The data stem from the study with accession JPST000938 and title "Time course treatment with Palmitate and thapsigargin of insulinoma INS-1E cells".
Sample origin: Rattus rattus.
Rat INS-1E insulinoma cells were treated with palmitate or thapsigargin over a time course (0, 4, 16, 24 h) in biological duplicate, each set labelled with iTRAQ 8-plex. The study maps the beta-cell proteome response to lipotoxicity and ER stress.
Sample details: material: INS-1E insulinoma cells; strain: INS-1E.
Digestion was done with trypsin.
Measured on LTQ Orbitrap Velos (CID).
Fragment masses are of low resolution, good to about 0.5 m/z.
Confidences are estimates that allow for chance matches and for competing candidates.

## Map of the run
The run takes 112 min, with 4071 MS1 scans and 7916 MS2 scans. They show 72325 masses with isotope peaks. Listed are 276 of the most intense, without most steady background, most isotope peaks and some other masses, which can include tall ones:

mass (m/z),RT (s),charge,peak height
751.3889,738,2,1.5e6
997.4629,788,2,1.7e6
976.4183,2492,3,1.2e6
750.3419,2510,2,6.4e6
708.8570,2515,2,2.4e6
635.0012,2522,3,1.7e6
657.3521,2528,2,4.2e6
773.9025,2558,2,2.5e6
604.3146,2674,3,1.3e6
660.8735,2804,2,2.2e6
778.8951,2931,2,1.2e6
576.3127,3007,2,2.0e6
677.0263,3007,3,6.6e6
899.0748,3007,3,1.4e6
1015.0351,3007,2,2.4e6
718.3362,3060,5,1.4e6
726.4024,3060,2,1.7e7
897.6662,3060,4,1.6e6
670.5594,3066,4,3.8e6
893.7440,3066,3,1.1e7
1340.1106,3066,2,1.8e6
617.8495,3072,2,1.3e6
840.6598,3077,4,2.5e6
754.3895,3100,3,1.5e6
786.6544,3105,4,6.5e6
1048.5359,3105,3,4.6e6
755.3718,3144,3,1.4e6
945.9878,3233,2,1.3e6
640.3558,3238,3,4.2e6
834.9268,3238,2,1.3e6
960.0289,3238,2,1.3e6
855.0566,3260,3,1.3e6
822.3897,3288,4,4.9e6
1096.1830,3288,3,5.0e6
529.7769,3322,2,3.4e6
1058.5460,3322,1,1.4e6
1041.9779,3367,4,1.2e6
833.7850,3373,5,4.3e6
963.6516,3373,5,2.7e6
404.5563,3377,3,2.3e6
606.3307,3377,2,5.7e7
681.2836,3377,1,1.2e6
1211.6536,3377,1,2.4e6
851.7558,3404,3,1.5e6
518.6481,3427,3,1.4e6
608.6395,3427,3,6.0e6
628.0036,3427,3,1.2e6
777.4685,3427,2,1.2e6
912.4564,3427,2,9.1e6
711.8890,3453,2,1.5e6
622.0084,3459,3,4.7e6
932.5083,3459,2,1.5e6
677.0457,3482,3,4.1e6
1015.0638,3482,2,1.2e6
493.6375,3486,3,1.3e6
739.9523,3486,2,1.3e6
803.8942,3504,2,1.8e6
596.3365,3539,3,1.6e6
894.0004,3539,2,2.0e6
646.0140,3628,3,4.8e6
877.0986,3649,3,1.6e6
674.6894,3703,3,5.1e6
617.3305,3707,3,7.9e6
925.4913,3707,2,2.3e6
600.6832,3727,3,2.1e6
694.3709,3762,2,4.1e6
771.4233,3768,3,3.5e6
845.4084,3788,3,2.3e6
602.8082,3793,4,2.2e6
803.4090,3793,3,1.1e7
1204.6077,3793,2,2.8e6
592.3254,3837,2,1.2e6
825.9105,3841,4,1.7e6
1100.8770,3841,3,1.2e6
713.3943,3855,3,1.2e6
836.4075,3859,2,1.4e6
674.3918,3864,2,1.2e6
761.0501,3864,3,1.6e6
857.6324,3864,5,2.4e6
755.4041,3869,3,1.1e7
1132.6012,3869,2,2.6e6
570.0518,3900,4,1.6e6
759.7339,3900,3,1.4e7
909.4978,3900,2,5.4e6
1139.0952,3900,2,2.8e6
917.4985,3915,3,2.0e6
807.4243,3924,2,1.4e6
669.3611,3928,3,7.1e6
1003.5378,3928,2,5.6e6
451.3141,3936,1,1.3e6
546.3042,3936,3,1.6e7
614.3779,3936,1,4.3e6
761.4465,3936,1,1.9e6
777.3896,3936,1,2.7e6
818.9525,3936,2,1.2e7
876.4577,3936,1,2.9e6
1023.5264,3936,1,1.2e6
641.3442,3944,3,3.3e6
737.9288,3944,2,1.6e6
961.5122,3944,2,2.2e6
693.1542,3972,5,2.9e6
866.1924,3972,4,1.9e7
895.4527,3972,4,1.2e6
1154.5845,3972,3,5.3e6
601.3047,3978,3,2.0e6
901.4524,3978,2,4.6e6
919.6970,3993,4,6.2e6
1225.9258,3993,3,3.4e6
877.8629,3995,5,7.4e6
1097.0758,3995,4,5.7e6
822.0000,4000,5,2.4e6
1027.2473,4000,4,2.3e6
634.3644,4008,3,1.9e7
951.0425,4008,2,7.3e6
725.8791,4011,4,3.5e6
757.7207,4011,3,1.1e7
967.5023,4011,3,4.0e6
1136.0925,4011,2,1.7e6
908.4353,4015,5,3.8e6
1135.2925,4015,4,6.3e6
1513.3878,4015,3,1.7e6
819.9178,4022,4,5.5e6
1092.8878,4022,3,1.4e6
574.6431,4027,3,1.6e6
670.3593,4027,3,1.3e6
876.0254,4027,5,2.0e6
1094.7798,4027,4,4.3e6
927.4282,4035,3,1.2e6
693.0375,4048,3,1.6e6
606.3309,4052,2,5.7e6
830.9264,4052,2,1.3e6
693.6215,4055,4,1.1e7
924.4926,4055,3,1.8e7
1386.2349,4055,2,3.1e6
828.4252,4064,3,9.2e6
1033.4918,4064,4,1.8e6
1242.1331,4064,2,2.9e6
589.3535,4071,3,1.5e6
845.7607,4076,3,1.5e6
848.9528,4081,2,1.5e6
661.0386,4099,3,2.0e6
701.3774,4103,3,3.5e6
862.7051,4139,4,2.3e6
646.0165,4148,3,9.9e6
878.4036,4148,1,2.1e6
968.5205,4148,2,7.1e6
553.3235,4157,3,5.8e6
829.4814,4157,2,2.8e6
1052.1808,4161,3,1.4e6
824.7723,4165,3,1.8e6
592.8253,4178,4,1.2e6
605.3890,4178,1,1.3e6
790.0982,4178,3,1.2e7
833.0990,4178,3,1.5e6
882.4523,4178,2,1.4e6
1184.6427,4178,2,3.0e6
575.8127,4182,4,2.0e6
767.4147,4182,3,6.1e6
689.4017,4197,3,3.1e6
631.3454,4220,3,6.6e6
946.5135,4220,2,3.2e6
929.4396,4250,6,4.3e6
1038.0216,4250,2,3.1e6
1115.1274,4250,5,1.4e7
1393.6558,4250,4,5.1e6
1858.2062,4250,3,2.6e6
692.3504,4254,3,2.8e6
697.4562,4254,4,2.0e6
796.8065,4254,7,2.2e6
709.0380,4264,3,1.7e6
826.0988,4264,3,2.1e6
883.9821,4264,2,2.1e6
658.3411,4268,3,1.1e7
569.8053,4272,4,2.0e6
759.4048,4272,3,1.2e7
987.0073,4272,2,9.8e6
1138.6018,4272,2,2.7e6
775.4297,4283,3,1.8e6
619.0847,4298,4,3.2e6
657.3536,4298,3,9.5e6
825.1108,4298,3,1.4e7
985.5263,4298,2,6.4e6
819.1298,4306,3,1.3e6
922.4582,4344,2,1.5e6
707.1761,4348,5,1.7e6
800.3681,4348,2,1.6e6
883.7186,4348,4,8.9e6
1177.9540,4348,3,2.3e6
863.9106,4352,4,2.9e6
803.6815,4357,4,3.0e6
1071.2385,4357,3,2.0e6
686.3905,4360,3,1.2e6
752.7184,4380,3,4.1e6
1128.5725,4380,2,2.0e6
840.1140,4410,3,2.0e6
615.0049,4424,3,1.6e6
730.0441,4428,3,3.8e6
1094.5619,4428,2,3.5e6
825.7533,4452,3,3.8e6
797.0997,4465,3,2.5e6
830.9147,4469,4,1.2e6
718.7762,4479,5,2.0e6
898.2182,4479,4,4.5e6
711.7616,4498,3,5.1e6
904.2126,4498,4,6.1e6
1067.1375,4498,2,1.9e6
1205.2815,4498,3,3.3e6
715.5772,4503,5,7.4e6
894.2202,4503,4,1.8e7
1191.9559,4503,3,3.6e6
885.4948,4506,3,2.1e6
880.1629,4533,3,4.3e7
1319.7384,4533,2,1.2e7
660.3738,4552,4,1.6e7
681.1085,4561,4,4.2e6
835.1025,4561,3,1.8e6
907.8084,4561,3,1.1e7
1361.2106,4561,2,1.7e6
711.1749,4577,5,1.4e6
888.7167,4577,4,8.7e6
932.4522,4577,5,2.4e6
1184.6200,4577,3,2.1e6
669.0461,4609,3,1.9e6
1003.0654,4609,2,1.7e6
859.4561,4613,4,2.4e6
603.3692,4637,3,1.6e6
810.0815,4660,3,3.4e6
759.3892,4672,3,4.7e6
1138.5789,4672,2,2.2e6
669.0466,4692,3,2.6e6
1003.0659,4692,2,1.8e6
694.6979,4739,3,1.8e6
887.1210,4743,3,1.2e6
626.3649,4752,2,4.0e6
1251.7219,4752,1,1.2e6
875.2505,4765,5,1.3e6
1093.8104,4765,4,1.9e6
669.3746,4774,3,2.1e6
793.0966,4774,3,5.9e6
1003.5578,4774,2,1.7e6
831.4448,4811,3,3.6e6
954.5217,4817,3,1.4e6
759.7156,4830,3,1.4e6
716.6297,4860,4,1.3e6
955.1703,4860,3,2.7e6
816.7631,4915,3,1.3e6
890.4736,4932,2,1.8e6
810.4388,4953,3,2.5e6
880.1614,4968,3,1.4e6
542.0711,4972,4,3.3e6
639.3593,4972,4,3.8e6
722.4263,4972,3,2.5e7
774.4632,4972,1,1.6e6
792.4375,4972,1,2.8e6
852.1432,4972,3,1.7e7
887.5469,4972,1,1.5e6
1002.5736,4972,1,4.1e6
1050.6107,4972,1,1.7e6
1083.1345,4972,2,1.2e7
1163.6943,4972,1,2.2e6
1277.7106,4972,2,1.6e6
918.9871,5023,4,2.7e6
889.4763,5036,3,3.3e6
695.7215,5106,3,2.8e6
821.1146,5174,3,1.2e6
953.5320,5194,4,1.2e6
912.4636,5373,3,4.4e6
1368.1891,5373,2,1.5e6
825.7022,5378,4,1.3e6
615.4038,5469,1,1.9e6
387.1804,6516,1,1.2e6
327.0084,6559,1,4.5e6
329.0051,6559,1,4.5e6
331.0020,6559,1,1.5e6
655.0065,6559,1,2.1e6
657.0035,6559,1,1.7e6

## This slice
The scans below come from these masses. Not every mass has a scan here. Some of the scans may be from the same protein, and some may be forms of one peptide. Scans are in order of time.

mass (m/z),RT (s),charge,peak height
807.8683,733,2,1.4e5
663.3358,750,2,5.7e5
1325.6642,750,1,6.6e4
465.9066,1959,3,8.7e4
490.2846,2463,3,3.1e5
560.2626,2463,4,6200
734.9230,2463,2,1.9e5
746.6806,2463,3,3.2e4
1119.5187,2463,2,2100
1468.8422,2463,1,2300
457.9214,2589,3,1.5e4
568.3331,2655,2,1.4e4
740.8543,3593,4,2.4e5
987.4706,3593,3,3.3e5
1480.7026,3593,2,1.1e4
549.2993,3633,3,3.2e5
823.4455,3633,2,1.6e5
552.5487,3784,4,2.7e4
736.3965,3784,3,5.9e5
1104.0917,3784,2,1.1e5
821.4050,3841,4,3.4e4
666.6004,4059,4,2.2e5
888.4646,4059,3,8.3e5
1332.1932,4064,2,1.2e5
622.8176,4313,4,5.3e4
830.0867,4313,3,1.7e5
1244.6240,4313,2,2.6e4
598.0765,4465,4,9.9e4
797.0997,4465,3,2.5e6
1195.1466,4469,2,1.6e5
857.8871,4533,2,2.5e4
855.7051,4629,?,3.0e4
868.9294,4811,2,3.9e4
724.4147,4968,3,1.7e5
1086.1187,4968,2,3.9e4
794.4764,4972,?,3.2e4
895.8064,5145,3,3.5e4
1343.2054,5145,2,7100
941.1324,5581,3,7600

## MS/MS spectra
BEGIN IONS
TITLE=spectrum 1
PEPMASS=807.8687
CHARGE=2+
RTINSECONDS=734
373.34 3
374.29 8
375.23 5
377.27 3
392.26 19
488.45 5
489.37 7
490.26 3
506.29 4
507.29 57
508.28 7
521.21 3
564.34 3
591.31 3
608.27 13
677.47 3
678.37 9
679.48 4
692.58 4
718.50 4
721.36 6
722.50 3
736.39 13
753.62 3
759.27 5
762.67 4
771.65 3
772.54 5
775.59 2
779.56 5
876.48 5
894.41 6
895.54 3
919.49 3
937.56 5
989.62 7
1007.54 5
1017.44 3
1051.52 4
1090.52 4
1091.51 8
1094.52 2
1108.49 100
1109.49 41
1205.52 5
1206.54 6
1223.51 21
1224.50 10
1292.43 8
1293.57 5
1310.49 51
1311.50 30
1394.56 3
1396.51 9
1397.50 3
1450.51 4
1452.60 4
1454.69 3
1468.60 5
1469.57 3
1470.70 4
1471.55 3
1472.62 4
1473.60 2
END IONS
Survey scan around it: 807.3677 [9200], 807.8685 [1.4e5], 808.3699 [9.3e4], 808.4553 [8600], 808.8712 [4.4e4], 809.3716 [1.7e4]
Top candidate: (+304.21)-SDGNESLSEC(+57.02)GR, 0.99
Explained peaks: 392.26 (b1 or y3) | 489.37 (b2-H2O) | 507.29 (b2) | 508.28 (b2 isotope) | 521.21 (y4) | 564.34 (b3) | 591.31 (y5-NH3) | 608.27 (y5) | 678.37 (b4) | 679.48 (b4 isotope) | 721.36 (y6) | 722.50 (y6 isotope) | 876.48 (b6-H2O) | 894.41 (b6) | 895.54 (b6 isotope) | 919.49 (y8-H2O) | 937.56 (y8) | 1007.54 (b7) | 1051.52 (y9) | 1090.52 (y10-H2O) | 1091.51 (y10-NH3) | 1094.52 (b8) | 1108.49 (y10) | 1109.49 (y10 isotope) | 1223.51 (y11) | 1224.50 (y11 isotope)

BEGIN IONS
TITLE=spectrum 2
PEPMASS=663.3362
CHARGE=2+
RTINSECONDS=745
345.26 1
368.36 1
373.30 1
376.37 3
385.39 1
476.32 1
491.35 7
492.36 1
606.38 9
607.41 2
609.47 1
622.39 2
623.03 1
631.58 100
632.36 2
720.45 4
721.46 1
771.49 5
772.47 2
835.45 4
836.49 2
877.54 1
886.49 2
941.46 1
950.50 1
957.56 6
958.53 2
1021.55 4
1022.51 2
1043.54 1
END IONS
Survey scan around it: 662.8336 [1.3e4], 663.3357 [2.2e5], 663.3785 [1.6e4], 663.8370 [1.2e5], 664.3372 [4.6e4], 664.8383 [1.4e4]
Top candidate: (+304.21)-ADDSTM(+15.99)PIR, 0.90
Explained peaks: 376.37 (b1) | 491.35 (b2) | 492.36 (b2 isotope) | 606.38 (b3) | 607.41 (b3 isotope) | 720.45 (y6) | 721.46 (y6 isotope) | 835.45 (y7) | 836.49 (y7 isotope) | 941.46 (b6) | 1021.55 (b7-NH3) | 1022.51 (b7-NH3 isotope)

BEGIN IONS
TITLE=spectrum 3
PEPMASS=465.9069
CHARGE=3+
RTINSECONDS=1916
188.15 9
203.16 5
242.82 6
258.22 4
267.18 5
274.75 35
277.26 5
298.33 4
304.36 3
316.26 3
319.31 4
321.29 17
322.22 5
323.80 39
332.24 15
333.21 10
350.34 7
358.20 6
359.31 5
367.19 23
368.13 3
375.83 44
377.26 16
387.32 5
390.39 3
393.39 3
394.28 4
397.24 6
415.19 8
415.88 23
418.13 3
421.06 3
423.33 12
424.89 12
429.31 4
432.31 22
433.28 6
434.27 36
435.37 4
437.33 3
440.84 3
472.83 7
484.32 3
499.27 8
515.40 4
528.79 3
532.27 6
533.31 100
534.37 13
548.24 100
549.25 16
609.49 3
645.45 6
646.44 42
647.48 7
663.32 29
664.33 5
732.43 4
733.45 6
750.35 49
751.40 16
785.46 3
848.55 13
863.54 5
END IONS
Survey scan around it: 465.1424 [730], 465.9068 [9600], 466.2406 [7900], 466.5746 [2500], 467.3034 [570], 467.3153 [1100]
Top candidate: (+304.21)-EVLSDPEM(+15.99)R, 0.99
Explained peaks: 274.75 (y4²⁺) | 332.24 (y5²⁺) | 375.83 (y6²⁺) | 415.88 (b5-H2O²⁺) | 423.33 (y7-H2O²⁺) | 424.89 (b5²⁺) | 432.31 (y7²⁺) | 434.27 (b1) | 435.37 (b1 isotope) | 533.31 (b2) | 534.37 (b2 isotope) | 548.24 (y4) | 549.25 (y4 isotope) | 646.44 (b3) | 647.48 (b3 isotope) | 663.32 (y5) | 664.33 (y5 isotope) | 733.45 (b4) | 750.35 (y6) | 751.40 (y6 isotope) | 848.55 (b5) | 863.54 (y7)

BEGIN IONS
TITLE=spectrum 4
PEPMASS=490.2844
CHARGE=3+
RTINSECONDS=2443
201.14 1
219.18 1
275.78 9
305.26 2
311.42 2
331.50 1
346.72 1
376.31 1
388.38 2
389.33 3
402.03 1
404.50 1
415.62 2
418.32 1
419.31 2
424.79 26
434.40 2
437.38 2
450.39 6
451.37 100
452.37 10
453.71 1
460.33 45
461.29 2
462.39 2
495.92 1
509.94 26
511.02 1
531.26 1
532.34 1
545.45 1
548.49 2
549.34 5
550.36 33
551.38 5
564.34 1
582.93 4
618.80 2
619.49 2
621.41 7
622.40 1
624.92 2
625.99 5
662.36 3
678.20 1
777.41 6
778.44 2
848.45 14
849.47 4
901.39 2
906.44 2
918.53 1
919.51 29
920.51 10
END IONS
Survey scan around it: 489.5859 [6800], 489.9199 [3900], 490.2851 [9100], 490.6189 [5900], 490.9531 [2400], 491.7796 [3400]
Top candidate: (+304.21)-EDIDAAVK(+304.21), 0.99
Explained peaks: 275.78 (y2²⁺) | 389.33 (b4²⁺) | 424.79 (b5²⁺) | 451.37 (y1) | 452.37 (y1 isotope) | 460.33 (b6²⁺) | 509.94 (b7²⁺) | 549.34 (b2) | 550.36 (y2) | 551.38 (y2 isotope) | 621.41 (y3) | 622.40 (y3 isotope) | 662.36 (b3) | 777.41 (b4) | 778.44 (b4 isotope) | 848.45 (b5) | 849.47 (b5 isotope) | 901.39 (b6-H2O) | 919.51 (b6)

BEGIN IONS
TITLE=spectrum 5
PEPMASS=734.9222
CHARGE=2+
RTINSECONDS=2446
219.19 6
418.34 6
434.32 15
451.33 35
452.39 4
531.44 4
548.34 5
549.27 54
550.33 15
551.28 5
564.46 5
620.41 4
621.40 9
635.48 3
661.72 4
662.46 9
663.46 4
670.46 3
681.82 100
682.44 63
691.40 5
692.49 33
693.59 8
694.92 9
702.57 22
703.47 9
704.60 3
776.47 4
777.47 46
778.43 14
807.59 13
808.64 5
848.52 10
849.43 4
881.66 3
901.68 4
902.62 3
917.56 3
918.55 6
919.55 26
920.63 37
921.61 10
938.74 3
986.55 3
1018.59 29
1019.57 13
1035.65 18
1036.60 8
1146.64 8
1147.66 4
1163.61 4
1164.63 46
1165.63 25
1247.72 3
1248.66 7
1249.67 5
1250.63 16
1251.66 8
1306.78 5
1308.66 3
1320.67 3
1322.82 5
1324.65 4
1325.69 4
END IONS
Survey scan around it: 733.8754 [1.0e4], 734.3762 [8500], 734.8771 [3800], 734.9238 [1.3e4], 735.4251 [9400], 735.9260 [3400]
The same neutral mass as scan 4, at another charge and at about the same time. Shared peaks include that scan's b2, b3, b4, b5, b6, y1 and y3.
Top candidate: (+304.21)-EDIDAAVK(+304.21), 0.99
Explained peaks: 434.32 (b1) | 451.33 (y1) | 452.39 (y1 isotope) | 531.44 (b2-H2O) | 549.27 (b2) | 621.40 (y3) | 662.46 (b3) | 663.46 (b3 isotope) | 692.49 (y4) | 693.59 (y4 isotope) | 777.47 (b4) | 778.43 (b4 isotope) | 807.59 (y5) | 808.64 (y5 isotope) | 848.52 (b5) | 849.43 (b5 isotope) | 919.55 (b6) | 920.63 (y6) | 921.61 (y6 isotope) | 1018.59 (b7) | 1019.57 (b7 isotope) | 1035.65 (y7) | 1036.60 (y7 isotope)

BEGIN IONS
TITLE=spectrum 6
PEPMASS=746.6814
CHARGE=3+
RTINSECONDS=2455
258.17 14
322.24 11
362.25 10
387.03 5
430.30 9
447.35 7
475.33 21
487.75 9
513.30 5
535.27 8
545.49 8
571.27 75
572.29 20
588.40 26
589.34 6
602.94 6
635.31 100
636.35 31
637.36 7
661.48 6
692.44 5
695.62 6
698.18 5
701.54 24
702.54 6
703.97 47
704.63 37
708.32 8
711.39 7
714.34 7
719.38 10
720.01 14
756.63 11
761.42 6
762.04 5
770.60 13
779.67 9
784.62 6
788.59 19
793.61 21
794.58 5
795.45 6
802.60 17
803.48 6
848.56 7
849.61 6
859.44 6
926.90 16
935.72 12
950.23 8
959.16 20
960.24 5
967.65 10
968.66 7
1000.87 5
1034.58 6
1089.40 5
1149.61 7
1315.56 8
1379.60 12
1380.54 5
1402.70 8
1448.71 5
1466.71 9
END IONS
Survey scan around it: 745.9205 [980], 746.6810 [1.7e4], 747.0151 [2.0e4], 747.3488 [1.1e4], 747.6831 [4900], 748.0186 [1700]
Top candidate: (+304.21)-GIIIM(+15.99)GEDDDSHPSEM(+15.99)R, 0.99
Explained peaks: 322.24 (y2) | 362.25 (b1) | 430.30 (y7²⁺) | 447.35 (a2) | 475.33 (b2) | 487.75 (y8²⁺) | 545.49 (y9²⁺) | 588.40 (b3) | 589.34 (b3 isotope) | 602.94 (y10²⁺) | 635.31 (y5) | 636.35 (y5 isotope) | 701.54 (b4) | 702.54 (b4 isotope) | 793.61 (b12-H2O²⁺) | 802.60 (b12²⁺) | 848.56 (b5) | 859.44 (y7) | 959.16 (b15²⁺) | 1034.58 (b7) | 1089.40 (y9) | 1149.61 (b8) | 1379.60 (b10) | 1380.54 (b10 isotope) | 1448.71 (b11-H2O) | 1466.71 (b11)

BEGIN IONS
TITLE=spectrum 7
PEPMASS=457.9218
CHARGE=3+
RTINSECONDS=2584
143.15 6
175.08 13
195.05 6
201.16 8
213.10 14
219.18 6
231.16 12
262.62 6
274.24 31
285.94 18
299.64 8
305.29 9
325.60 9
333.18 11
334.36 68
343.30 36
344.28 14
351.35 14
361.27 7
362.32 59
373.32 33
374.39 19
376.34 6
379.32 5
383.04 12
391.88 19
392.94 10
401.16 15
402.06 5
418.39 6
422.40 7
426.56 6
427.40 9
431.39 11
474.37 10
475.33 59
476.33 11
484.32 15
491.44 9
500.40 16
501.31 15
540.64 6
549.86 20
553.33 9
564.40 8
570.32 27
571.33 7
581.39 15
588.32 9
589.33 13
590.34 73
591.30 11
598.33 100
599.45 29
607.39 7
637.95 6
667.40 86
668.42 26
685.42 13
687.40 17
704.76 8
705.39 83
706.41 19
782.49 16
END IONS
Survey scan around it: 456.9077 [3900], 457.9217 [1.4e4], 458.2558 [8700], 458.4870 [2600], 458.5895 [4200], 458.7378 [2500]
Top candidate: no peptide assigned

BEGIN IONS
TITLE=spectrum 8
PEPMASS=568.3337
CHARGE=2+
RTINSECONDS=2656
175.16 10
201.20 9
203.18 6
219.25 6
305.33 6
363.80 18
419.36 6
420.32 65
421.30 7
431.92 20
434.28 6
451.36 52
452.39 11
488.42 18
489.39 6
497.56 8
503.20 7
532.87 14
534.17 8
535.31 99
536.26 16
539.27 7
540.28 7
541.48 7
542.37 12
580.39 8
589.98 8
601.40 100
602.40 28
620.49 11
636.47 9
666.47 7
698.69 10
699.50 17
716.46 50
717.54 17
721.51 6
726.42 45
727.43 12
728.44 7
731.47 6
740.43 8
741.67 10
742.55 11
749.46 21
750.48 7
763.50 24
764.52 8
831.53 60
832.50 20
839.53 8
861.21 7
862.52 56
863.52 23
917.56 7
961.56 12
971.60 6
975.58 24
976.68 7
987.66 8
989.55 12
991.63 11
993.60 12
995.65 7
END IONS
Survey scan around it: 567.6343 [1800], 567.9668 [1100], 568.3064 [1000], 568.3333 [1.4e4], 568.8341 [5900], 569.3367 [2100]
Top candidate: (+304.21)-DDTLLVR, 0.98
Explained peaks: 175.16 (y1) | 420.32 (b1) | 421.30 (b1 isotope) | 535.31 (b2) | 536.26 (b2 isotope) | 601.40 (y5) | 602.40 (y5 isotope) | 636.47 (b3) | 716.46 (y6) | 717.54 (y6 isotope) | 721.51 (a4) | 731.47 (b4-H2O) | 749.46 (b4) | 750.48 (b4 isotope) | 862.52 (b5) | 863.52 (b5 isotope) | 961.56 (b6)

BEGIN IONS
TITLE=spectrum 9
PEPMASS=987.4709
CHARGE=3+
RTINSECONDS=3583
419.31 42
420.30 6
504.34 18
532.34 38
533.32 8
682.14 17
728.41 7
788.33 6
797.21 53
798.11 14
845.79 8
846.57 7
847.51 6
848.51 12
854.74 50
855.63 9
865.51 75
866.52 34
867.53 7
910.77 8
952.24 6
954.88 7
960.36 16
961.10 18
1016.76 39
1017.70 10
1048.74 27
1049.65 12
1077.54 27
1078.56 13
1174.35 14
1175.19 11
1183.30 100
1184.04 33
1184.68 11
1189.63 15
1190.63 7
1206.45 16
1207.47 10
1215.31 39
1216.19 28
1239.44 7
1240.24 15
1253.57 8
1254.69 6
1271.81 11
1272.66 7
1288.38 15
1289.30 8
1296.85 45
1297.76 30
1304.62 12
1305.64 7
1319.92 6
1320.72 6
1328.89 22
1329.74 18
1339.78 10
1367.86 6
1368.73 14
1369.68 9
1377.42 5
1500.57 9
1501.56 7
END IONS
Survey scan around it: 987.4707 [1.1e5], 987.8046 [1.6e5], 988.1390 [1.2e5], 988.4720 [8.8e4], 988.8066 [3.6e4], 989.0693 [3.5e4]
Top candidate: (+304.21)-NIPQM(+15.99)SFDDTEREPDQTFSLNR, 0.90
Explained peaks: 419.31 (b1) | 420.30 (b1 isotope) | 504.34 (a2) | 532.34 (b2) | 533.32 (b2 isotope) | 682.14 (y11²⁺) | 797.21 (y13²⁺) | 848.51 (y7-NH3 or y21³⁺) | 854.74 (y14²⁺) | 865.51 (y7) | 866.52 (y7 isotope) | 1048.74 (b15²⁺) | 1077.54 (y9) | 1078.56 (y9 isotope) | 1189.63 (y10-NH3) | 1190.63 (y10-NH3 isotope) | 1206.45 (y10) | 1207.47 (y10 isotope) | 1215.31 (y20²⁺) | 1253.57 (b8) | 1254.69 (b8 isotope) | 1271.81 (y21²⁺) | 1368.73 (b9) | 1369.68 (b9 isotope)

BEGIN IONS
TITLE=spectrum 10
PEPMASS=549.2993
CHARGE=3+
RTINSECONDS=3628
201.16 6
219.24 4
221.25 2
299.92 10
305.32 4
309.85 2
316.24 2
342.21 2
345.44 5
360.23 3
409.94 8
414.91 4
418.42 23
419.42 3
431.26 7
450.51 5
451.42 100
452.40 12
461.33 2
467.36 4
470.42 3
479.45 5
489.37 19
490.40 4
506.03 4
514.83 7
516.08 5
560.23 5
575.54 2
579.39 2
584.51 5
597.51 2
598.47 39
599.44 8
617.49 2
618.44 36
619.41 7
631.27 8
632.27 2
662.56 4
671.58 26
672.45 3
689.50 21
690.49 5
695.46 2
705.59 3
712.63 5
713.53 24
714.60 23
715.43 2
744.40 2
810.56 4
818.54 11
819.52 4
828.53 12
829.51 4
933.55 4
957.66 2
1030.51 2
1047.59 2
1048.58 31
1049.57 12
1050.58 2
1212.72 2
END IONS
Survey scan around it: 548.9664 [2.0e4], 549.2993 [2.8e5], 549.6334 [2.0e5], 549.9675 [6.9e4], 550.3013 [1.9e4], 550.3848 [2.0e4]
Top candidate: (+304.21)-LAEAEDDFK(+304.21), 0.99
Explained peaks: 299.92 (y2²⁺) | 345.44 (b4²⁺) | 409.94 (b5²⁺) | 414.91 (y4²⁺) | 418.42 (b1) | 419.42 (b1 isotope) | 451.42 (y1) | 452.40 (y1 isotope) | 461.33 (a2) | 467.36 (b6²⁺) | 479.45 (y5²⁺) | 489.37 (b2) | 490.40 (b2 isotope) | 514.83 (y6²⁺) | 579.39 (y7²⁺) | 598.47 (y2) | 599.44 (y2 isotope) | 618.44 (b3) | 619.41 (b3 isotope) | 671.58 (b4-H2O) | 672.45 (b4-H2O isotope) | 689.50 (b4) | 690.49 (b4 isotope) | 695.46 (y3-H2O) | 713.53 (y3) | 818.54 (b5) | 819.52 (b5 isotope) | 828.53 (y4) | 829.51 (y4 isotope) | 933.55 (b6) | 957.66 (y5) | 1048.58 (b7) | 1049.57 (b7 isotope)

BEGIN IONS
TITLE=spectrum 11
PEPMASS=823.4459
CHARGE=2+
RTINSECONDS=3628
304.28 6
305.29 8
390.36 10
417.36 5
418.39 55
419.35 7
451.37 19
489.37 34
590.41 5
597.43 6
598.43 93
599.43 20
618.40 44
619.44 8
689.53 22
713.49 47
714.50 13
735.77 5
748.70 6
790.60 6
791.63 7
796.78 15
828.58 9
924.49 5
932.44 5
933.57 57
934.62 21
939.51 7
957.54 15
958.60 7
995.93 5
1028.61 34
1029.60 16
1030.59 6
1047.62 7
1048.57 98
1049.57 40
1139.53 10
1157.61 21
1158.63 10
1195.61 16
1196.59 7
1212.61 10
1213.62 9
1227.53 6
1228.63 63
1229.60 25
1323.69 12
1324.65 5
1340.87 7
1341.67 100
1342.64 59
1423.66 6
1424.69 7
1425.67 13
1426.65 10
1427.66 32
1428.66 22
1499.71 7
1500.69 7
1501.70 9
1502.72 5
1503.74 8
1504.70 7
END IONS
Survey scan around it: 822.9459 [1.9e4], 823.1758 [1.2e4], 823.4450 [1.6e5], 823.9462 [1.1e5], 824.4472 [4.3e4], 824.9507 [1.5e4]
Same neutral mass as scan 10, at another charge and at about the same time. Recurring here: that scan's b4, b6, b7, y1, y2, y3, y4 and y5.
Top candidate: (+304.21)-LAEAEDDFK(+304.21), 0.99
Explained peaks: 390.36 (a1) | 418.39 (b1) | 419.35 (b1 isotope) | 451.37 (y1) | 489.37 (b2) | 590.41 (a3) | 598.43 (y2) | 599.43 (y2 isotope) | 618.40 (b3) | 619.44 (b3 isotope) | 689.53 (b4) | 713.49 (y3) | 714.50 (y3 isotope) | 790.60 (a5) | 828.58 (y4) | 933.57 (b6) | 934.62 (b6 isotope) | 939.51 (y5-H2O) | 957.54 (y5) | 958.60 (y5 isotope) | 1028.61 (y6) | 1029.60 (y6 isotope) | 1048.57 (b7) | 1049.57 (b7 isotope) | 1139.53 (y7-H2O) | 1157.61 (y7) | 1158.63 (y7 isotope) | 1195.61 (b8) | 1196.59 (b8 isotope) | 1228.63 (y8) | 1229.60 (y8 isotope)

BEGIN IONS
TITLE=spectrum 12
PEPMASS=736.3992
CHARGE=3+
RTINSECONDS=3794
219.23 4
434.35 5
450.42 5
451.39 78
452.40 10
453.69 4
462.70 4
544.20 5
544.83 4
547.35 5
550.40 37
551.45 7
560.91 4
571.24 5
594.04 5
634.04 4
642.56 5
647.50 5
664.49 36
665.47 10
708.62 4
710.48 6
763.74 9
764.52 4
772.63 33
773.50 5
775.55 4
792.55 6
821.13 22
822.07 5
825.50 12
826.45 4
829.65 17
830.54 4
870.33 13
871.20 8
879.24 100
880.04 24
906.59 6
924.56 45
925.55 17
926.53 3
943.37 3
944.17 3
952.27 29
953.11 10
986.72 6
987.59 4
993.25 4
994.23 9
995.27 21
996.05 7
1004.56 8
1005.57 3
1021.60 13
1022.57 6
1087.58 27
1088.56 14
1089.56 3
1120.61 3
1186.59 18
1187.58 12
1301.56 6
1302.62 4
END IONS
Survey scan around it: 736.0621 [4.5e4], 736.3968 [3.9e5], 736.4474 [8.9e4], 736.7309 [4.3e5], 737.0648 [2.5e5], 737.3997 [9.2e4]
Top candidate: (+304.21)-ELYDVYVDNQNVK(+304.21), 0.99
Explained peaks: 451.39 (y1) | 452.40 (y1 isotope) | 547.35 (b2) | 550.40 (y2) | 551.45 (y2 isotope) | 560.91 (y7²⁺) | 594.04 (b7²⁺) | 647.50 (y3-NH3) | 664.49 (y3) | 665.47 (y3 isotope) | 708.62 (b9²⁺) | 710.48 (b3) | 772.63 (b10²⁺) | 775.55 (y4-NH3) | 792.55 (y4) | 825.50 (b4) | 826.45 (b4 isotope) | 829.65 (b11²⁺) | 879.24 (b12²⁺) | 906.59 (y5) | 924.56 (b5) | 925.55 (b5 isotope) | 1004.56 (y6-NH3) | 1005.57 (y6-NH3 isotope) | 1021.60 (y6) | 1022.57 (y6 isotope) | 1087.58 (b6) | 1088.56 (b6 isotope) | 1120.61 (y7) | 1186.59 (b7) | 1187.58 (b7 isotope) | 1301.56 (b8) | 1302.62 (b8 isotope)

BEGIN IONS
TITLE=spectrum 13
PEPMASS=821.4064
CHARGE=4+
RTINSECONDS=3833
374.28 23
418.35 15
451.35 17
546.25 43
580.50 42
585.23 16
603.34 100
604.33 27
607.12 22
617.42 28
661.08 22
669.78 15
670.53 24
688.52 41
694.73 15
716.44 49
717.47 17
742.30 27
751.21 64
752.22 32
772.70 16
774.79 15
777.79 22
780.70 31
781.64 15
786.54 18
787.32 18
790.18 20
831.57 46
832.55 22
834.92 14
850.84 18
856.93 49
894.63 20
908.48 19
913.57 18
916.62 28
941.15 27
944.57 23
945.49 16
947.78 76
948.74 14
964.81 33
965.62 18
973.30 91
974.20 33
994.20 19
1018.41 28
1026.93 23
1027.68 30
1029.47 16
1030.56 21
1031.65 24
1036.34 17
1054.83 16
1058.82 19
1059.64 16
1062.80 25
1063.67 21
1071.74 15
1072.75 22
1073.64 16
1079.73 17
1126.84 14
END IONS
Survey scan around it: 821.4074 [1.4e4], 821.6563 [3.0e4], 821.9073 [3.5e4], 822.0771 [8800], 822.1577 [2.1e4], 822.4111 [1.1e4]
Top candidate: (+304.21)-LQAALDNEAGGRPAM(+15.99)EPGNGS(-18.01)LDLGGDAAGR, 0.55; alternatively (+304.21)-LQAALDNEAGGRPAMEP(+15.99)GNGS(-18.01)LDLGGDAAGR, 0.15; alternatively other, 0.30
The fragments leave the site open.
Explained peaks (best match): 374.28 (y4) | 418.35 (b1) | 546.25 (y6) | 603.34 (y7) | 604.33 (y7 isotope) | 617.42 (b3) | 688.52 (b4) | 716.44 (y8) | 717.47 (y8 isotope) | 751.21 (b12²⁺) | 831.57 (y9) | 832.55 (y9 isotope) | 908.48 (b15²⁺) | 916.62 (b6) | 944.57 (y10) | 945.49 (y10 isotope) | 973.30 (b16²⁺) | 1030.56 (b7) | 1062.80 (y23²⁺)

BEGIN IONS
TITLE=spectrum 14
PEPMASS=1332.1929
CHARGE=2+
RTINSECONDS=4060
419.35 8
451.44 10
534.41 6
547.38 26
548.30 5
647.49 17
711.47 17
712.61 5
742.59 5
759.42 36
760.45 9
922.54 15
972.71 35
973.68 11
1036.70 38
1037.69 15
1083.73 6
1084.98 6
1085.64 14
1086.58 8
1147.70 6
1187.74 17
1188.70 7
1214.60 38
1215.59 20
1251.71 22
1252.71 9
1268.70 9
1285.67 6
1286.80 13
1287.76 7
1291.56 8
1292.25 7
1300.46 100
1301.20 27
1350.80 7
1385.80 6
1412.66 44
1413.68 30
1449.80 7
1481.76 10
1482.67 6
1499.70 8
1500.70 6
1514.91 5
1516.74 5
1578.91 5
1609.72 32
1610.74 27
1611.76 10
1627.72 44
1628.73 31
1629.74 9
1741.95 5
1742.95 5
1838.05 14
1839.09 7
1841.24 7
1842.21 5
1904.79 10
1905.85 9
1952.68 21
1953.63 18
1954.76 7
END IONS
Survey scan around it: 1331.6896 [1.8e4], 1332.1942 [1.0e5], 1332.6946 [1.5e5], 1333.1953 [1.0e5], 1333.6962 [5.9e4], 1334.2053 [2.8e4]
Top candidate: (+304.21)-NQPDYYEVVSQPIDLM(+15.99)K(+304.21), 0.99
Explained peaks: 419.35 (b1) | 451.44 (y1) | 547.38 (b2) | 548.30 (b2 isotope) | 711.47 (y3) | 712.61 (y3 isotope) | 742.59 (b4-NH3) | 759.42 (b4) | 760.45 (b4 isotope) | 922.54 (b5) | 1036.70 (y6) | 1037.69 (y6 isotope) | 1085.64 (b6) | 1086.58 (b6 isotope) | 1147.70 (y7-NH3) | 1214.60 (b7) | 1215.59 (b7 isotope) | 1251.71 (y8) | 1252.71 (y8 isotope) | 1285.67 (a8) | 1350.80 (y9) | 1412.66 (b9) | 1413.68 (b9 isotope) | 1449.80 (y10) | 1481.76 (b10-H2O) | 1499.70 (b10) | 1500.70 (b10 isotope) | 1578.91 (y11) | 1609.72 (b11-H2O) | 1610.74 (b11-H2O isotope) | 1627.72 (b11) | 1628.73 (b11 isotope) | 1741.95 (y12) | 1742.95 (y12 isotope) | 1838.05 (b13) | 1839.09 (b13 isotope) | 1904.79 (y13) | 1905.85 (y13 isotope)

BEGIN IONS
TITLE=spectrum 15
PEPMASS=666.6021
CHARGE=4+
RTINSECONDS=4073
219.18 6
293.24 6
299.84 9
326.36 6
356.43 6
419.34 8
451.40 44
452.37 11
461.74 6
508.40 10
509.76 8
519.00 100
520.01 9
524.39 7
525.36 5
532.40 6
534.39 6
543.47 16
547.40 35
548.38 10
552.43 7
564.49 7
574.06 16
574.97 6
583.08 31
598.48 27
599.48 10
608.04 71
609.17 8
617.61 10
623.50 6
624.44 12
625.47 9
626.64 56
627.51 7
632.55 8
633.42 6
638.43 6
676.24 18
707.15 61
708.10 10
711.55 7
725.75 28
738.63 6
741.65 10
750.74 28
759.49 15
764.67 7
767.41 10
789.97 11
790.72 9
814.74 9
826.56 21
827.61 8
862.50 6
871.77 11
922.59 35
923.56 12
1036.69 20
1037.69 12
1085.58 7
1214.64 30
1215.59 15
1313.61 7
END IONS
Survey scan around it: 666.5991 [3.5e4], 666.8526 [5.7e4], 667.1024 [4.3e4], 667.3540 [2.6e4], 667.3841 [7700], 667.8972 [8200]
Same neutral mass as scan 14, in a different charge state and at about the same time. The peaks in common include that scan's b2, b4, b5, b6, b7, y1, y3 and y6.
Top candidate: (+304.21)-NQPDYYEVVSQPIDLM(+15.99)K(+304.21), 0.99
Explained peaks: 299.84 (y2²⁺) | 356.43 (y3²⁺) | 419.34 (b1) | 451.40 (y1) | 452.37 (y1 isotope) | 519.00 (y6²⁺) | 543.47 (b6²⁺) | 547.40 (b2) | 548.38 (b2 isotope) | 583.08 (y7²⁺) | 598.48 (y2) | 599.48 (y2 isotope) | 608.04 (b7²⁺) | 617.61 (y8-H2O²⁺) | 626.64 (y8²⁺) | 676.24 (y9²⁺) | 707.15 (b9²⁺) | 711.55 (y3) | 725.75 (y10²⁺) | 741.65 (b10-H2O²⁺) | 750.74 (b10²⁺) | 759.49 (b4) | 789.97 (y11²⁺) | 814.74 (b11²⁺) | 826.56 (y4) | 827.61 (y4 isotope) | 871.77 (y12²⁺) | 922.59 (b5) | 923.56 (b5 isotope) | 1036.69 (y6) | 1037.69 (y6 isotope) | 1085.58 (b6) | 1214.64 (b7) | 1215.59 (b7 isotope) | 1313.61 (b8)

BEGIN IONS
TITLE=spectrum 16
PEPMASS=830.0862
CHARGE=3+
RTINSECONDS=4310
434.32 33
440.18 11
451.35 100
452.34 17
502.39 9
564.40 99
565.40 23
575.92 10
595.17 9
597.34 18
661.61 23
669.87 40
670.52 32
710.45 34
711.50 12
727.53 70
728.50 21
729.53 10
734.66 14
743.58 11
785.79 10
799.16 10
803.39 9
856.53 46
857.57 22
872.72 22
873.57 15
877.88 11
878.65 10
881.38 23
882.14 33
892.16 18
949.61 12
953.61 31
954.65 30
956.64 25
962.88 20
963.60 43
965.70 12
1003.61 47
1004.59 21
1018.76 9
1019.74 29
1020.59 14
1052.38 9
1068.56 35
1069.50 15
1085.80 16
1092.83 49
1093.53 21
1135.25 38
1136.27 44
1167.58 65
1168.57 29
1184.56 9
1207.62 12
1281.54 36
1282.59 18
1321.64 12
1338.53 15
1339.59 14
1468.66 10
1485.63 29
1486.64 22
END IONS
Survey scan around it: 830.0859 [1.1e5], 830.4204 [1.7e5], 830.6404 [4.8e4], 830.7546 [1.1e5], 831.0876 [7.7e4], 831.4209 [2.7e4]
Top candidate: (+304.21)-EYLNEDVNGFM(+15.99)EYLK(+304.21), 0.99
Explained peaks: 434.32 (b1) | 451.35 (y1) | 452.34 (y1 isotope) | 502.39 (y5²⁺) | 564.40 (y2) | 565.40 (y2 isotope) | 597.34 (b2) | 661.61 (y8²⁺) | 669.87 (b9²⁺) | 710.45 (b3) | 711.50 (b3 isotope) | 727.53 (y3) | 728.50 (y3 isotope) | 743.58 (b10²⁺) | 856.53 (y4) | 857.57 (y4 isotope) | 953.61 (b5) | 962.88 (b13²⁺) | 1003.61 (y5) | 1004.59 (y5 isotope) | 1019.74 (b14²⁺) | 1068.56 (b6) | 1069.50 (b6 isotope) | 1167.58 (b7) | 1168.57 (b7 isotope) | 1207.62 (y7) | 1281.54 (b8) | 1282.59 (b8 isotope) | 1321.64 (y8) | 1485.63 (b10) | 1486.64 (b10 isotope)

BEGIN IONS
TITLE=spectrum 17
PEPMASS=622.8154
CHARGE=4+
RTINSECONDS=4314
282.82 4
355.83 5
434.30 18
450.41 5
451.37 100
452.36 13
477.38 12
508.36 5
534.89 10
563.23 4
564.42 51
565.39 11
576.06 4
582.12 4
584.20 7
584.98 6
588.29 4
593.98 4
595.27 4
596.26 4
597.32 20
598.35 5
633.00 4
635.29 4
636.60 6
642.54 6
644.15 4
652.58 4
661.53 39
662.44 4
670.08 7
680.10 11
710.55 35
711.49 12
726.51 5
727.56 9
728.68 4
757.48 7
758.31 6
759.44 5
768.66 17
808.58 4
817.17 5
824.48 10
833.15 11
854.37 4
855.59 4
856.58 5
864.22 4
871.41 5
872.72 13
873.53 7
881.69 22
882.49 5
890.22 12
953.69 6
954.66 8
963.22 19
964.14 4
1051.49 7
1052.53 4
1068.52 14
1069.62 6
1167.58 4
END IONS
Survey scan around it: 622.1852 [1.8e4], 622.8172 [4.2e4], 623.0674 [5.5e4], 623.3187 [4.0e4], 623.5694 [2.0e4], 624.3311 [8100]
Same neutral mass as scan 16, at another charge and at about the same time. Shared peaks include scan 16's b6, b7, b13²⁺, y1, y2, y3, y4 and y8²⁺.
Top candidate: (+304.21)-EYLNEDVNGFM(+15.99)EYLK(+304.21), 0.99
Explained peaks: 282.82 (y2²⁺) | 434.30 (b1) | 451.37 (y1) | 452.36 (y1 isotope) | 477.38 (b5²⁺) | 534.89 (b6²⁺) | 564.42 (y2) | 565.39 (y2 isotope) | 597.32 (b2) | 598.35 (b2 isotope) | 661.53 (y8²⁺) | 727.56 (y3) | 728.68 (y3 isotope) | 768.66 (y10²⁺) | 824.48 (b4) | 833.15 (y11²⁺) | 856.58 (y4) | 872.72 (b12-H2O²⁺) | 881.69 (b12²⁺ or y12-NH3²⁺) | 890.22 (y12²⁺) | 963.22 (b13²⁺) | 1051.49 (b6-NH3) | 1052.53 (b6-NH3 isotope) | 1068.52 (b6) | 1069.62 (b6 isotope) | 1167.58 (b7)

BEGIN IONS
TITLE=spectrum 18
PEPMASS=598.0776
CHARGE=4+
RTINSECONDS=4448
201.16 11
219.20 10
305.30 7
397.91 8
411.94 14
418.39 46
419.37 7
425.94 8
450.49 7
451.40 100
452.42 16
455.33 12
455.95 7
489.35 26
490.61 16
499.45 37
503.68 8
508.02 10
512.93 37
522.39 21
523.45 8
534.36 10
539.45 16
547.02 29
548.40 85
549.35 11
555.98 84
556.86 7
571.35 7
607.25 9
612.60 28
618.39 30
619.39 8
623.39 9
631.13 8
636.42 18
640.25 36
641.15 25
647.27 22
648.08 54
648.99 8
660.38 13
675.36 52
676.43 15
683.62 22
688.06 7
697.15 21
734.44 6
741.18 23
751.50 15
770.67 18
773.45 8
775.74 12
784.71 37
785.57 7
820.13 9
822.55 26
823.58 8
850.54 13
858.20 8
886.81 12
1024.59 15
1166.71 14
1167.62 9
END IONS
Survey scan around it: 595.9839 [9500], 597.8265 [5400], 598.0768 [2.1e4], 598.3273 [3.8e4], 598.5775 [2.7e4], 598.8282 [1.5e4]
Top candidate: (+304.21)-IAEGFSDAALIM(+15.99)VDNAK(+304.21), 0.99
Explained peaks: 411.94 (b5²⁺) | 418.39 (b1) | 419.37 (b1 isotope) | 425.94 (y5²⁺) | 451.40 (y1) | 452.42 (y1 isotope) | 489.35 (b2) | 499.45 (y6²⁺) | 512.93 (b7²⁺) | 522.39 (y2) | 523.45 (y2 isotope) | 539.45 (b8-H2O²⁺) | 548.40 (b8²⁺) | 555.98 (y7²⁺) | 612.60 (y8²⁺) | 618.39 (b3) | 636.42 (y3) | 640.25 (b10²⁺) | 648.08 (y9²⁺) | 675.36 (b4) | 676.43 (b4 isotope) | 683.62 (y10²⁺) | 688.06 (b11-H2O²⁺) | 697.15 (b11²⁺) | 734.44 (y4-NH3) | 741.18 (y11²⁺) | 751.50 (y4) | 770.67 (b12²⁺) | 784.71 (y12²⁺) | 820.13 (b13²⁺) | 822.55 (b5) | 823.58 (b5 isotope) | 850.54 (y5) | 858.20 (y13²⁺) | 886.81 (y14²⁺) | 1024.59 (b7) | 1166.71 (b9) | 1167.62 (b9 isotope)

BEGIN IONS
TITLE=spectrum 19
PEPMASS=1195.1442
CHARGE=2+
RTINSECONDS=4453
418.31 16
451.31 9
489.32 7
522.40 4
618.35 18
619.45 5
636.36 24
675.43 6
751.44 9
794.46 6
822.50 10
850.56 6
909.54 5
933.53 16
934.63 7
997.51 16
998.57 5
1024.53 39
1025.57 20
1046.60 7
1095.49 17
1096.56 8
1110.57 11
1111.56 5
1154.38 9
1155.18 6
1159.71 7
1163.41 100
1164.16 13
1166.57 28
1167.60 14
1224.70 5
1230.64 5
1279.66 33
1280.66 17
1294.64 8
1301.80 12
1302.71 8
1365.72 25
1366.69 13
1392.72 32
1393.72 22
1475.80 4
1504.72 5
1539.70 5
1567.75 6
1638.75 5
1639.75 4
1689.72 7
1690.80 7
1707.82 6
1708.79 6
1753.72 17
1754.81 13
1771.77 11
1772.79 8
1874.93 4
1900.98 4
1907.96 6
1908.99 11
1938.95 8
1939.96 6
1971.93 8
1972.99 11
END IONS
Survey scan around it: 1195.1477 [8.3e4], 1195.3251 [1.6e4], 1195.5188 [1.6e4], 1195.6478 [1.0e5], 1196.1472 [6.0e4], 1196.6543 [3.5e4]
Same neutral mass as scan 18, at another charge and at about the same time. Recurring here: that scan's b5, b7, b9, y1, y2, y3, y4 and y5.
Top candidate: (+304.21)-IAEGFSDAALIM(+15.99)VDNAK(+304.21), 0.99
Explained peaks: 418.31 (b1) | 451.31 (y1) | 489.32 (b2) | 522.40 (y2) | 618.35 (b3) | 619.45 (b3 isotope) | 636.36 (y3) | 675.43 (b4) | 751.44 (y4) | 794.46 (a5) | 822.50 (b5) | 850.56 (y5) | 909.54 (b6) | 997.51 (y6) | 998.57 (y6 isotope) | 1024.53 (b7) | 1025.57 (b7 isotope) | 1095.49 (b8) | 1096.56 (b8 isotope) | 1110.57 (y7) | 1111.56 (y7 isotope) | 1166.57 (b9) | 1167.60 (b9 isotope) | 1279.66 (b10) | 1280.66 (b10 isotope) | 1294.64 (y9) | 1365.72 (y10) | 1366.69 (y10 isotope) | 1392.72 (b11) | 1393.72 (b11 isotope) | 1539.70 (b12) | 1567.75 (y12) | 1638.75 (b13) | 1639.75 (b13 isotope) | 1753.72 (b14) | 1754.81 (b14 isotope) | 1771.77 (y14) | 1772.79 (y14 isotope) | 1900.98 (y15) | 1938.95 (b16) | 1939.96 (b16 isotope) | 1971.93 (y16) | 1972.99 (y16 isotope)

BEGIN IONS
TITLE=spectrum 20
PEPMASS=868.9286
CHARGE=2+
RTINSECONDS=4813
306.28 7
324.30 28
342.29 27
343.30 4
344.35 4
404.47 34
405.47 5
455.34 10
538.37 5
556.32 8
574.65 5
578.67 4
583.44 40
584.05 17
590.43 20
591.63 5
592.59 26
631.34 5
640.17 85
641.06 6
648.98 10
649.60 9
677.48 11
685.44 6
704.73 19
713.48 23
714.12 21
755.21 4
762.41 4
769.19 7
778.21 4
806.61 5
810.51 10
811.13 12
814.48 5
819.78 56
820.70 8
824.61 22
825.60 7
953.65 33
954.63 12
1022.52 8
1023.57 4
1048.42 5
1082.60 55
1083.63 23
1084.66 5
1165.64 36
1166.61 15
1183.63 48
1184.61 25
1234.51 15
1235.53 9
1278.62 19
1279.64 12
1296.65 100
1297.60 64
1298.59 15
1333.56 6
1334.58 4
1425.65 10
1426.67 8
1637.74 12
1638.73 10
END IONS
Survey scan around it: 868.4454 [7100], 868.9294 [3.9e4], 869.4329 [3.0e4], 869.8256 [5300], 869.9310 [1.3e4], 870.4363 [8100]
Top candidate: unassigned

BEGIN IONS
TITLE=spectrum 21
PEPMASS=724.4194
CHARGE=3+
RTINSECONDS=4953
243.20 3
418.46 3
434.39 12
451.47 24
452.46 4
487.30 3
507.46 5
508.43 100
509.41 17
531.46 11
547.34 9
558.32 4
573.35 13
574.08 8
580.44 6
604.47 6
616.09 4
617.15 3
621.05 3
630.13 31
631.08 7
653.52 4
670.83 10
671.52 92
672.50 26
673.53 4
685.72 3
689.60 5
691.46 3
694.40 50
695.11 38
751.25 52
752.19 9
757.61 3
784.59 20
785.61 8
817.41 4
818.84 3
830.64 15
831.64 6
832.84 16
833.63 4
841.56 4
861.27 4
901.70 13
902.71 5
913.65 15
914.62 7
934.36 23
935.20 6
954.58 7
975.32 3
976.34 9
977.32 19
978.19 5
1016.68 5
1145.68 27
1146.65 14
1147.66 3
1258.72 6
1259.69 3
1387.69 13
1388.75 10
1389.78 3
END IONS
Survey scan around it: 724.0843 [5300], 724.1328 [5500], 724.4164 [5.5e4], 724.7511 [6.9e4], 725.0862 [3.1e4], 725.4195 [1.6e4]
Top candidate: (+304.21)-EIGLLADEIEIYGK(+304.21), 0.99
Explained peaks: 434.39 (b1) | 451.47 (y1) | 452.46 (y1 isotope) | 508.43 (y2) | 509.41 (y2 isotope) | 547.34 (b2) | 573.35 (b8²⁺) | 604.47 (b3) | 621.05 (b9-H2O²⁺) | 630.13 (b9²⁺) | 653.52 (y3-H2O) | 671.52 (y3) | 672.50 (y3 isotope) | 689.60 (a4) | 694.40 (b10²⁺) | 751.25 (b11²⁺) | 784.59 (y4) | 785.61 (y4 isotope) | 830.64 (b5) | 831.64 (b5 isotope) | 832.84 (b12²⁺) | 901.70 (b6) | 902.71 (b6 isotope) | 913.65 (y5) | 914.62 (y5 isotope) | 1016.68 (b7) | 1145.68 (b8) | 1146.65 (b8 isotope) | 1258.72 (b9) | 1259.69 (b9 isotope)

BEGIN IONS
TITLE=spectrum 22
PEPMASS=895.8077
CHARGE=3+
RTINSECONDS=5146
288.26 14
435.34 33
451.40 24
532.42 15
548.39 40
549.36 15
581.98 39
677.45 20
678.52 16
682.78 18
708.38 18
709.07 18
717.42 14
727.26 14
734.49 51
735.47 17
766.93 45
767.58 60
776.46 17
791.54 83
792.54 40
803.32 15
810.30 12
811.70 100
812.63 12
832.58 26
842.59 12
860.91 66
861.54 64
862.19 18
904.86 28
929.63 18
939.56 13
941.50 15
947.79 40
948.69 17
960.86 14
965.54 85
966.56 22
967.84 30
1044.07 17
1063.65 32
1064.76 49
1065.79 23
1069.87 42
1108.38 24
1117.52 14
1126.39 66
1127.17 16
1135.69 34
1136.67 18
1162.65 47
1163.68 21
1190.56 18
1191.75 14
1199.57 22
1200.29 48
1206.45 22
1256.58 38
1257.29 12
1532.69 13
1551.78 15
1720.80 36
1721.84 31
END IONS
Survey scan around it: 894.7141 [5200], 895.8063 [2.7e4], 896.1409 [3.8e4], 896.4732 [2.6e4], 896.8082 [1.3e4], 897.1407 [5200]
Top candidate: (+304.21)-AIETLC(+57.02)AVDSSVAVSSGGELFLR, 0.99
Explained peaks: 288.26 (y2) | 435.34 (y3) | 532.42 (b7²⁺) | 548.39 (y4) | 549.36 (y4 isotope) | 581.98 (b8²⁺) | 677.45 (y5) | 717.42 (y6-NH3 or b11-H2O²⁺) | 734.49 (y6) | 735.47 (y6 isotope) | 766.93 (b12-H2O²⁺) | 791.54 (y7) | 792.54 (y7 isotope) | 811.70 (b13²⁺) | 832.58 (b5) | 860.91 (b14²⁺) | 904.86 (b15²⁺) | 947.79 (b16²⁺) | 965.54 (y9) | 966.56 (y9 isotope) | 967.84 (b17-H2O²⁺) | 1063.65 (b7) | 1064.76 (y10) | 1065.79 (y10 isotope) | 1069.87 (b19²⁺) | 1126.39 (b20²⁺) | 1135.69 (y11) | 1136.67 (y11 isotope) | 1162.65 (b8) | 1163.68 (b8 isotope) | 1199.57 (b21²⁺) | 1256.58 (b22²⁺)

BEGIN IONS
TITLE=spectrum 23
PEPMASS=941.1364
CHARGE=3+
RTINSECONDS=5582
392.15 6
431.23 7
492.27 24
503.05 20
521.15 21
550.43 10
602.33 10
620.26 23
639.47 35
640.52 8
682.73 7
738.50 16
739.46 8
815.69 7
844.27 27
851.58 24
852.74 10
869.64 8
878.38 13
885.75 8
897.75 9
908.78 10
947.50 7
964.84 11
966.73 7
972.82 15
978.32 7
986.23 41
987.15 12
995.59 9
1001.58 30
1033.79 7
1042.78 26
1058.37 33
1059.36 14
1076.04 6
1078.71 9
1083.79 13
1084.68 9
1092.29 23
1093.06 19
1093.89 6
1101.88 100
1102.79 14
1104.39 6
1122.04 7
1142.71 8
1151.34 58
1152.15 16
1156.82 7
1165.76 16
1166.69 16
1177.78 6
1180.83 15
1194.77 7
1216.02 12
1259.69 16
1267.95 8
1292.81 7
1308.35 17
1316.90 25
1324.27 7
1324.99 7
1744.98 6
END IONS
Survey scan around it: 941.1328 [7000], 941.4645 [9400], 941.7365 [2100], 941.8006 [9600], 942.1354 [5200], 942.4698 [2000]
Top candidate: (+42.01)-M(+15.99)DSEVSNGSGLGAEHITNLLVFGFLR, 0.90
Explained peaks: 392.15 (b3) | 492.27 (y4) | 521.15 (b4) | 602.33 (b5-H2O) | 620.26 (b5) | 639.47 (y5) | 640.52 (y5 isotope) | 738.50 (y6) | 739.46 (y6 isotope) | 815.69 (y14²⁺) | 844.27 (y15²⁺) | 851.58 (y7) | 852.74 (y7 isotope) | 878.38 (b8) | 972.82 (y18²⁺) | 986.23 (b19²⁺) | 1042.78 (b20²⁺) | 1058.37 (y20²⁺) | 1078.71 (y9) | 1092.29 (b21²⁺) | 1101.88 (y21²⁺) | 1151.34 (y22²⁺) | 1156.82 (b22-H2O²⁺) | 1165.76 (b22²⁺) | 1216.02 (y23²⁺) | 1267.95 (b24²⁺) | 1292.81 (y11) | 1316.90 (y25²⁺) | 1324.27 (b25²⁺)

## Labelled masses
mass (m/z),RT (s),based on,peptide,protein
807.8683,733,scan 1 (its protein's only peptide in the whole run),(+304.21)-SDGNESLSEC(+57.02)GR,Trrap (rests on one peptide)
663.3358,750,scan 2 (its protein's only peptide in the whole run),(+304.21)-ADDSTM(+15.99)PIR,Hp1bp3 (rests on one peptide)
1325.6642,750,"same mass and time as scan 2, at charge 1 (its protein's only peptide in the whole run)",(+304.21)-ADDSTM(+15.99)PIR,Hp1bp3 (rests on one peptide)
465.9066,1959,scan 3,(+304.21)-EVLSDPEM(+15.99)R,Dnajc3
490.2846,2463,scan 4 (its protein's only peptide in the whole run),(+304.21)-EDIDAAVK(+304.21),Eprs1 (rests on one peptide)
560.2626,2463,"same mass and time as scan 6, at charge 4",(+304.21)-GIIIM(+15.99)GEDDDSHPSEM(+15.99)R,Pithd1
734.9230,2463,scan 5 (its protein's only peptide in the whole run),(+304.21)-EDIDAAVK(+304.21),Eprs1 (rests on one peptide)
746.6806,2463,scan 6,(+304.21)-GIIIM(+15.99)GEDDDSHPSEM(+15.99)R,Pithd1
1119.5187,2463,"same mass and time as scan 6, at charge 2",(+304.21)-GIIIM(+15.99)GEDDDSHPSEM(+15.99)R,Pithd1
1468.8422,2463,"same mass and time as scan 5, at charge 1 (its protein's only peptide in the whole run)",(+304.21)-EDIDAAVK(+304.21),Eprs1 (rests on one peptide)
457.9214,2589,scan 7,unassigned,-
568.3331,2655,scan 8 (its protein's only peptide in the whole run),(+304.21)-DDTLLVR,Traf6 (rests on one peptide)
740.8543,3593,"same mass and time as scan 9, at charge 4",(+304.21)-NIPQM(+15.99)SFDDTEREPDQTFSLNR,Pithd1
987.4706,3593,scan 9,(+304.21)-NIPQM(+15.99)SFDDTEREPDQTFSLNR,Pithd1
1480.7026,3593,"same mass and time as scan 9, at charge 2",(+304.21)-NIPQM(+15.99)SFDDTEREPDQTFSLNR,Pithd1
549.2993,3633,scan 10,(+304.21)-LAEAEDDFK(+304.21),Dnajc3
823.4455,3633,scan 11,(+304.21)-LAEAEDDFK(+304.21),Dnajc3
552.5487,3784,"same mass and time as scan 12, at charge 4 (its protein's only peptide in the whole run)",(+304.21)-ELYDVYVDNQNVK(+304.21),Dennd11 (rests on one peptide)
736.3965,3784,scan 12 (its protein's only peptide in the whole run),(+304.21)-ELYDVYVDNQNVK(+304.21),Dennd11 (rests on one peptide)
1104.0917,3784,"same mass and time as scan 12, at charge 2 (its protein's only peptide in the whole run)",(+304.21)-ELYDVYVDNQNVK(+304.21),Dennd11 (rests on one peptide)
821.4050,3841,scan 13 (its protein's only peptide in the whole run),(+304.21)-LQAALDNEAGGRPAM(+15.99)EPGNGS(-18.01)LDLGGDAAGR (uncertain),"Hnrnpu, if the peptide is right (rests on one peptide)"
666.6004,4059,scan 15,(+304.21)-NQPDYYEVVSQPIDLM(+15.99)K(+304.21),Protein polybromo-1 (A6KG07)
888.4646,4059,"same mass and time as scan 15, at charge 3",(+304.21)-NQPDYYEVVSQPIDLM(+15.99)K(+304.21),Protein polybromo-1 (A6KG07)
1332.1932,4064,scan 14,(+304.21)-NQPDYYEVVSQPIDLM(+15.99)K(+304.21),Protein polybromo-1 (A6KG07)
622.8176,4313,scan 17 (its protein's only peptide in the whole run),(+304.21)-EYLNEDVNGFM(+15.99)EYLK(+304.21),Zcchc9 (rests on one peptide)
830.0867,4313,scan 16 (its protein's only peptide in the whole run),(+304.21)-EYLNEDVNGFM(+15.99)EYLK(+304.21),Zcchc9 (rests on one peptide)
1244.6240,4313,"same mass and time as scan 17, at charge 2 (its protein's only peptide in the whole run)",(+304.21)-EYLNEDVNGFM(+15.99)EYLK(+304.21),Zcchc9 (rests on one peptide)
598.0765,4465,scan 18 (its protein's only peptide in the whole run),(+304.21)-IAEGFSDAALIM(+15.99)VDNAK(+304.21),Emc8 (rests on one peptide)
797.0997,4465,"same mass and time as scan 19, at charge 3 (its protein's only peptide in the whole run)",(+304.21)-IAEGFSDAALIM(+15.99)VDNAK(+304.21),Emc8 (rests on one peptide)
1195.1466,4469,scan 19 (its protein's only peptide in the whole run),(+304.21)-IAEGFSDAALIM(+15.99)VDNAK(+304.21),Emc8 (rests on one peptide)
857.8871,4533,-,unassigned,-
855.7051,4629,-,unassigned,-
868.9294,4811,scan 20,unassigned,-
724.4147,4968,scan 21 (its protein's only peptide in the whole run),(+304.21)-EIGLLADEIEIYGK(+304.21),Mthfd1l (rests on one peptide)
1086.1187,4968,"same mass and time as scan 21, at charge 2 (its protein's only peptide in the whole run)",(+304.21)-EIGLLADEIEIYGK(+304.21),Mthfd1l (rests on one peptide)
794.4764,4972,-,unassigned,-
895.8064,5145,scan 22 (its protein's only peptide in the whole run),(+304.21)-AIETLC(+57.02)AVDSSVAVSSGGELFLR,Eif2b1 (rests on one peptide)
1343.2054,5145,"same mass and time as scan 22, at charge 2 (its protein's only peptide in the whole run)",(+304.21)-AIETLC(+57.02)AVDSSVAVSSGGELFLR,Eif2b1 (rests on one peptide)
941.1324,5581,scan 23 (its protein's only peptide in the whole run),(+42.01)-M(+15.99)DSEVSNGSGLGAEHITNLLVFGFLR,Bid (rests on one peptide)

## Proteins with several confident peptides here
- Scans 3, 10 and 11: 2 peptides of DnaJ homolog subfamily C member 3 (Dnajc3, Q9R0T3, Rattus norvegicus). These scans cover residues 121-129 and 447-455 of its 504 residues.
- Scans 6 and 9: 2 peptides of PITH domain-containing protein 1 (Pithd1, A0A8I6AJ04, Rattus norvegicus). These scans cover residues 133-149 and 153-174 of its 254 residues.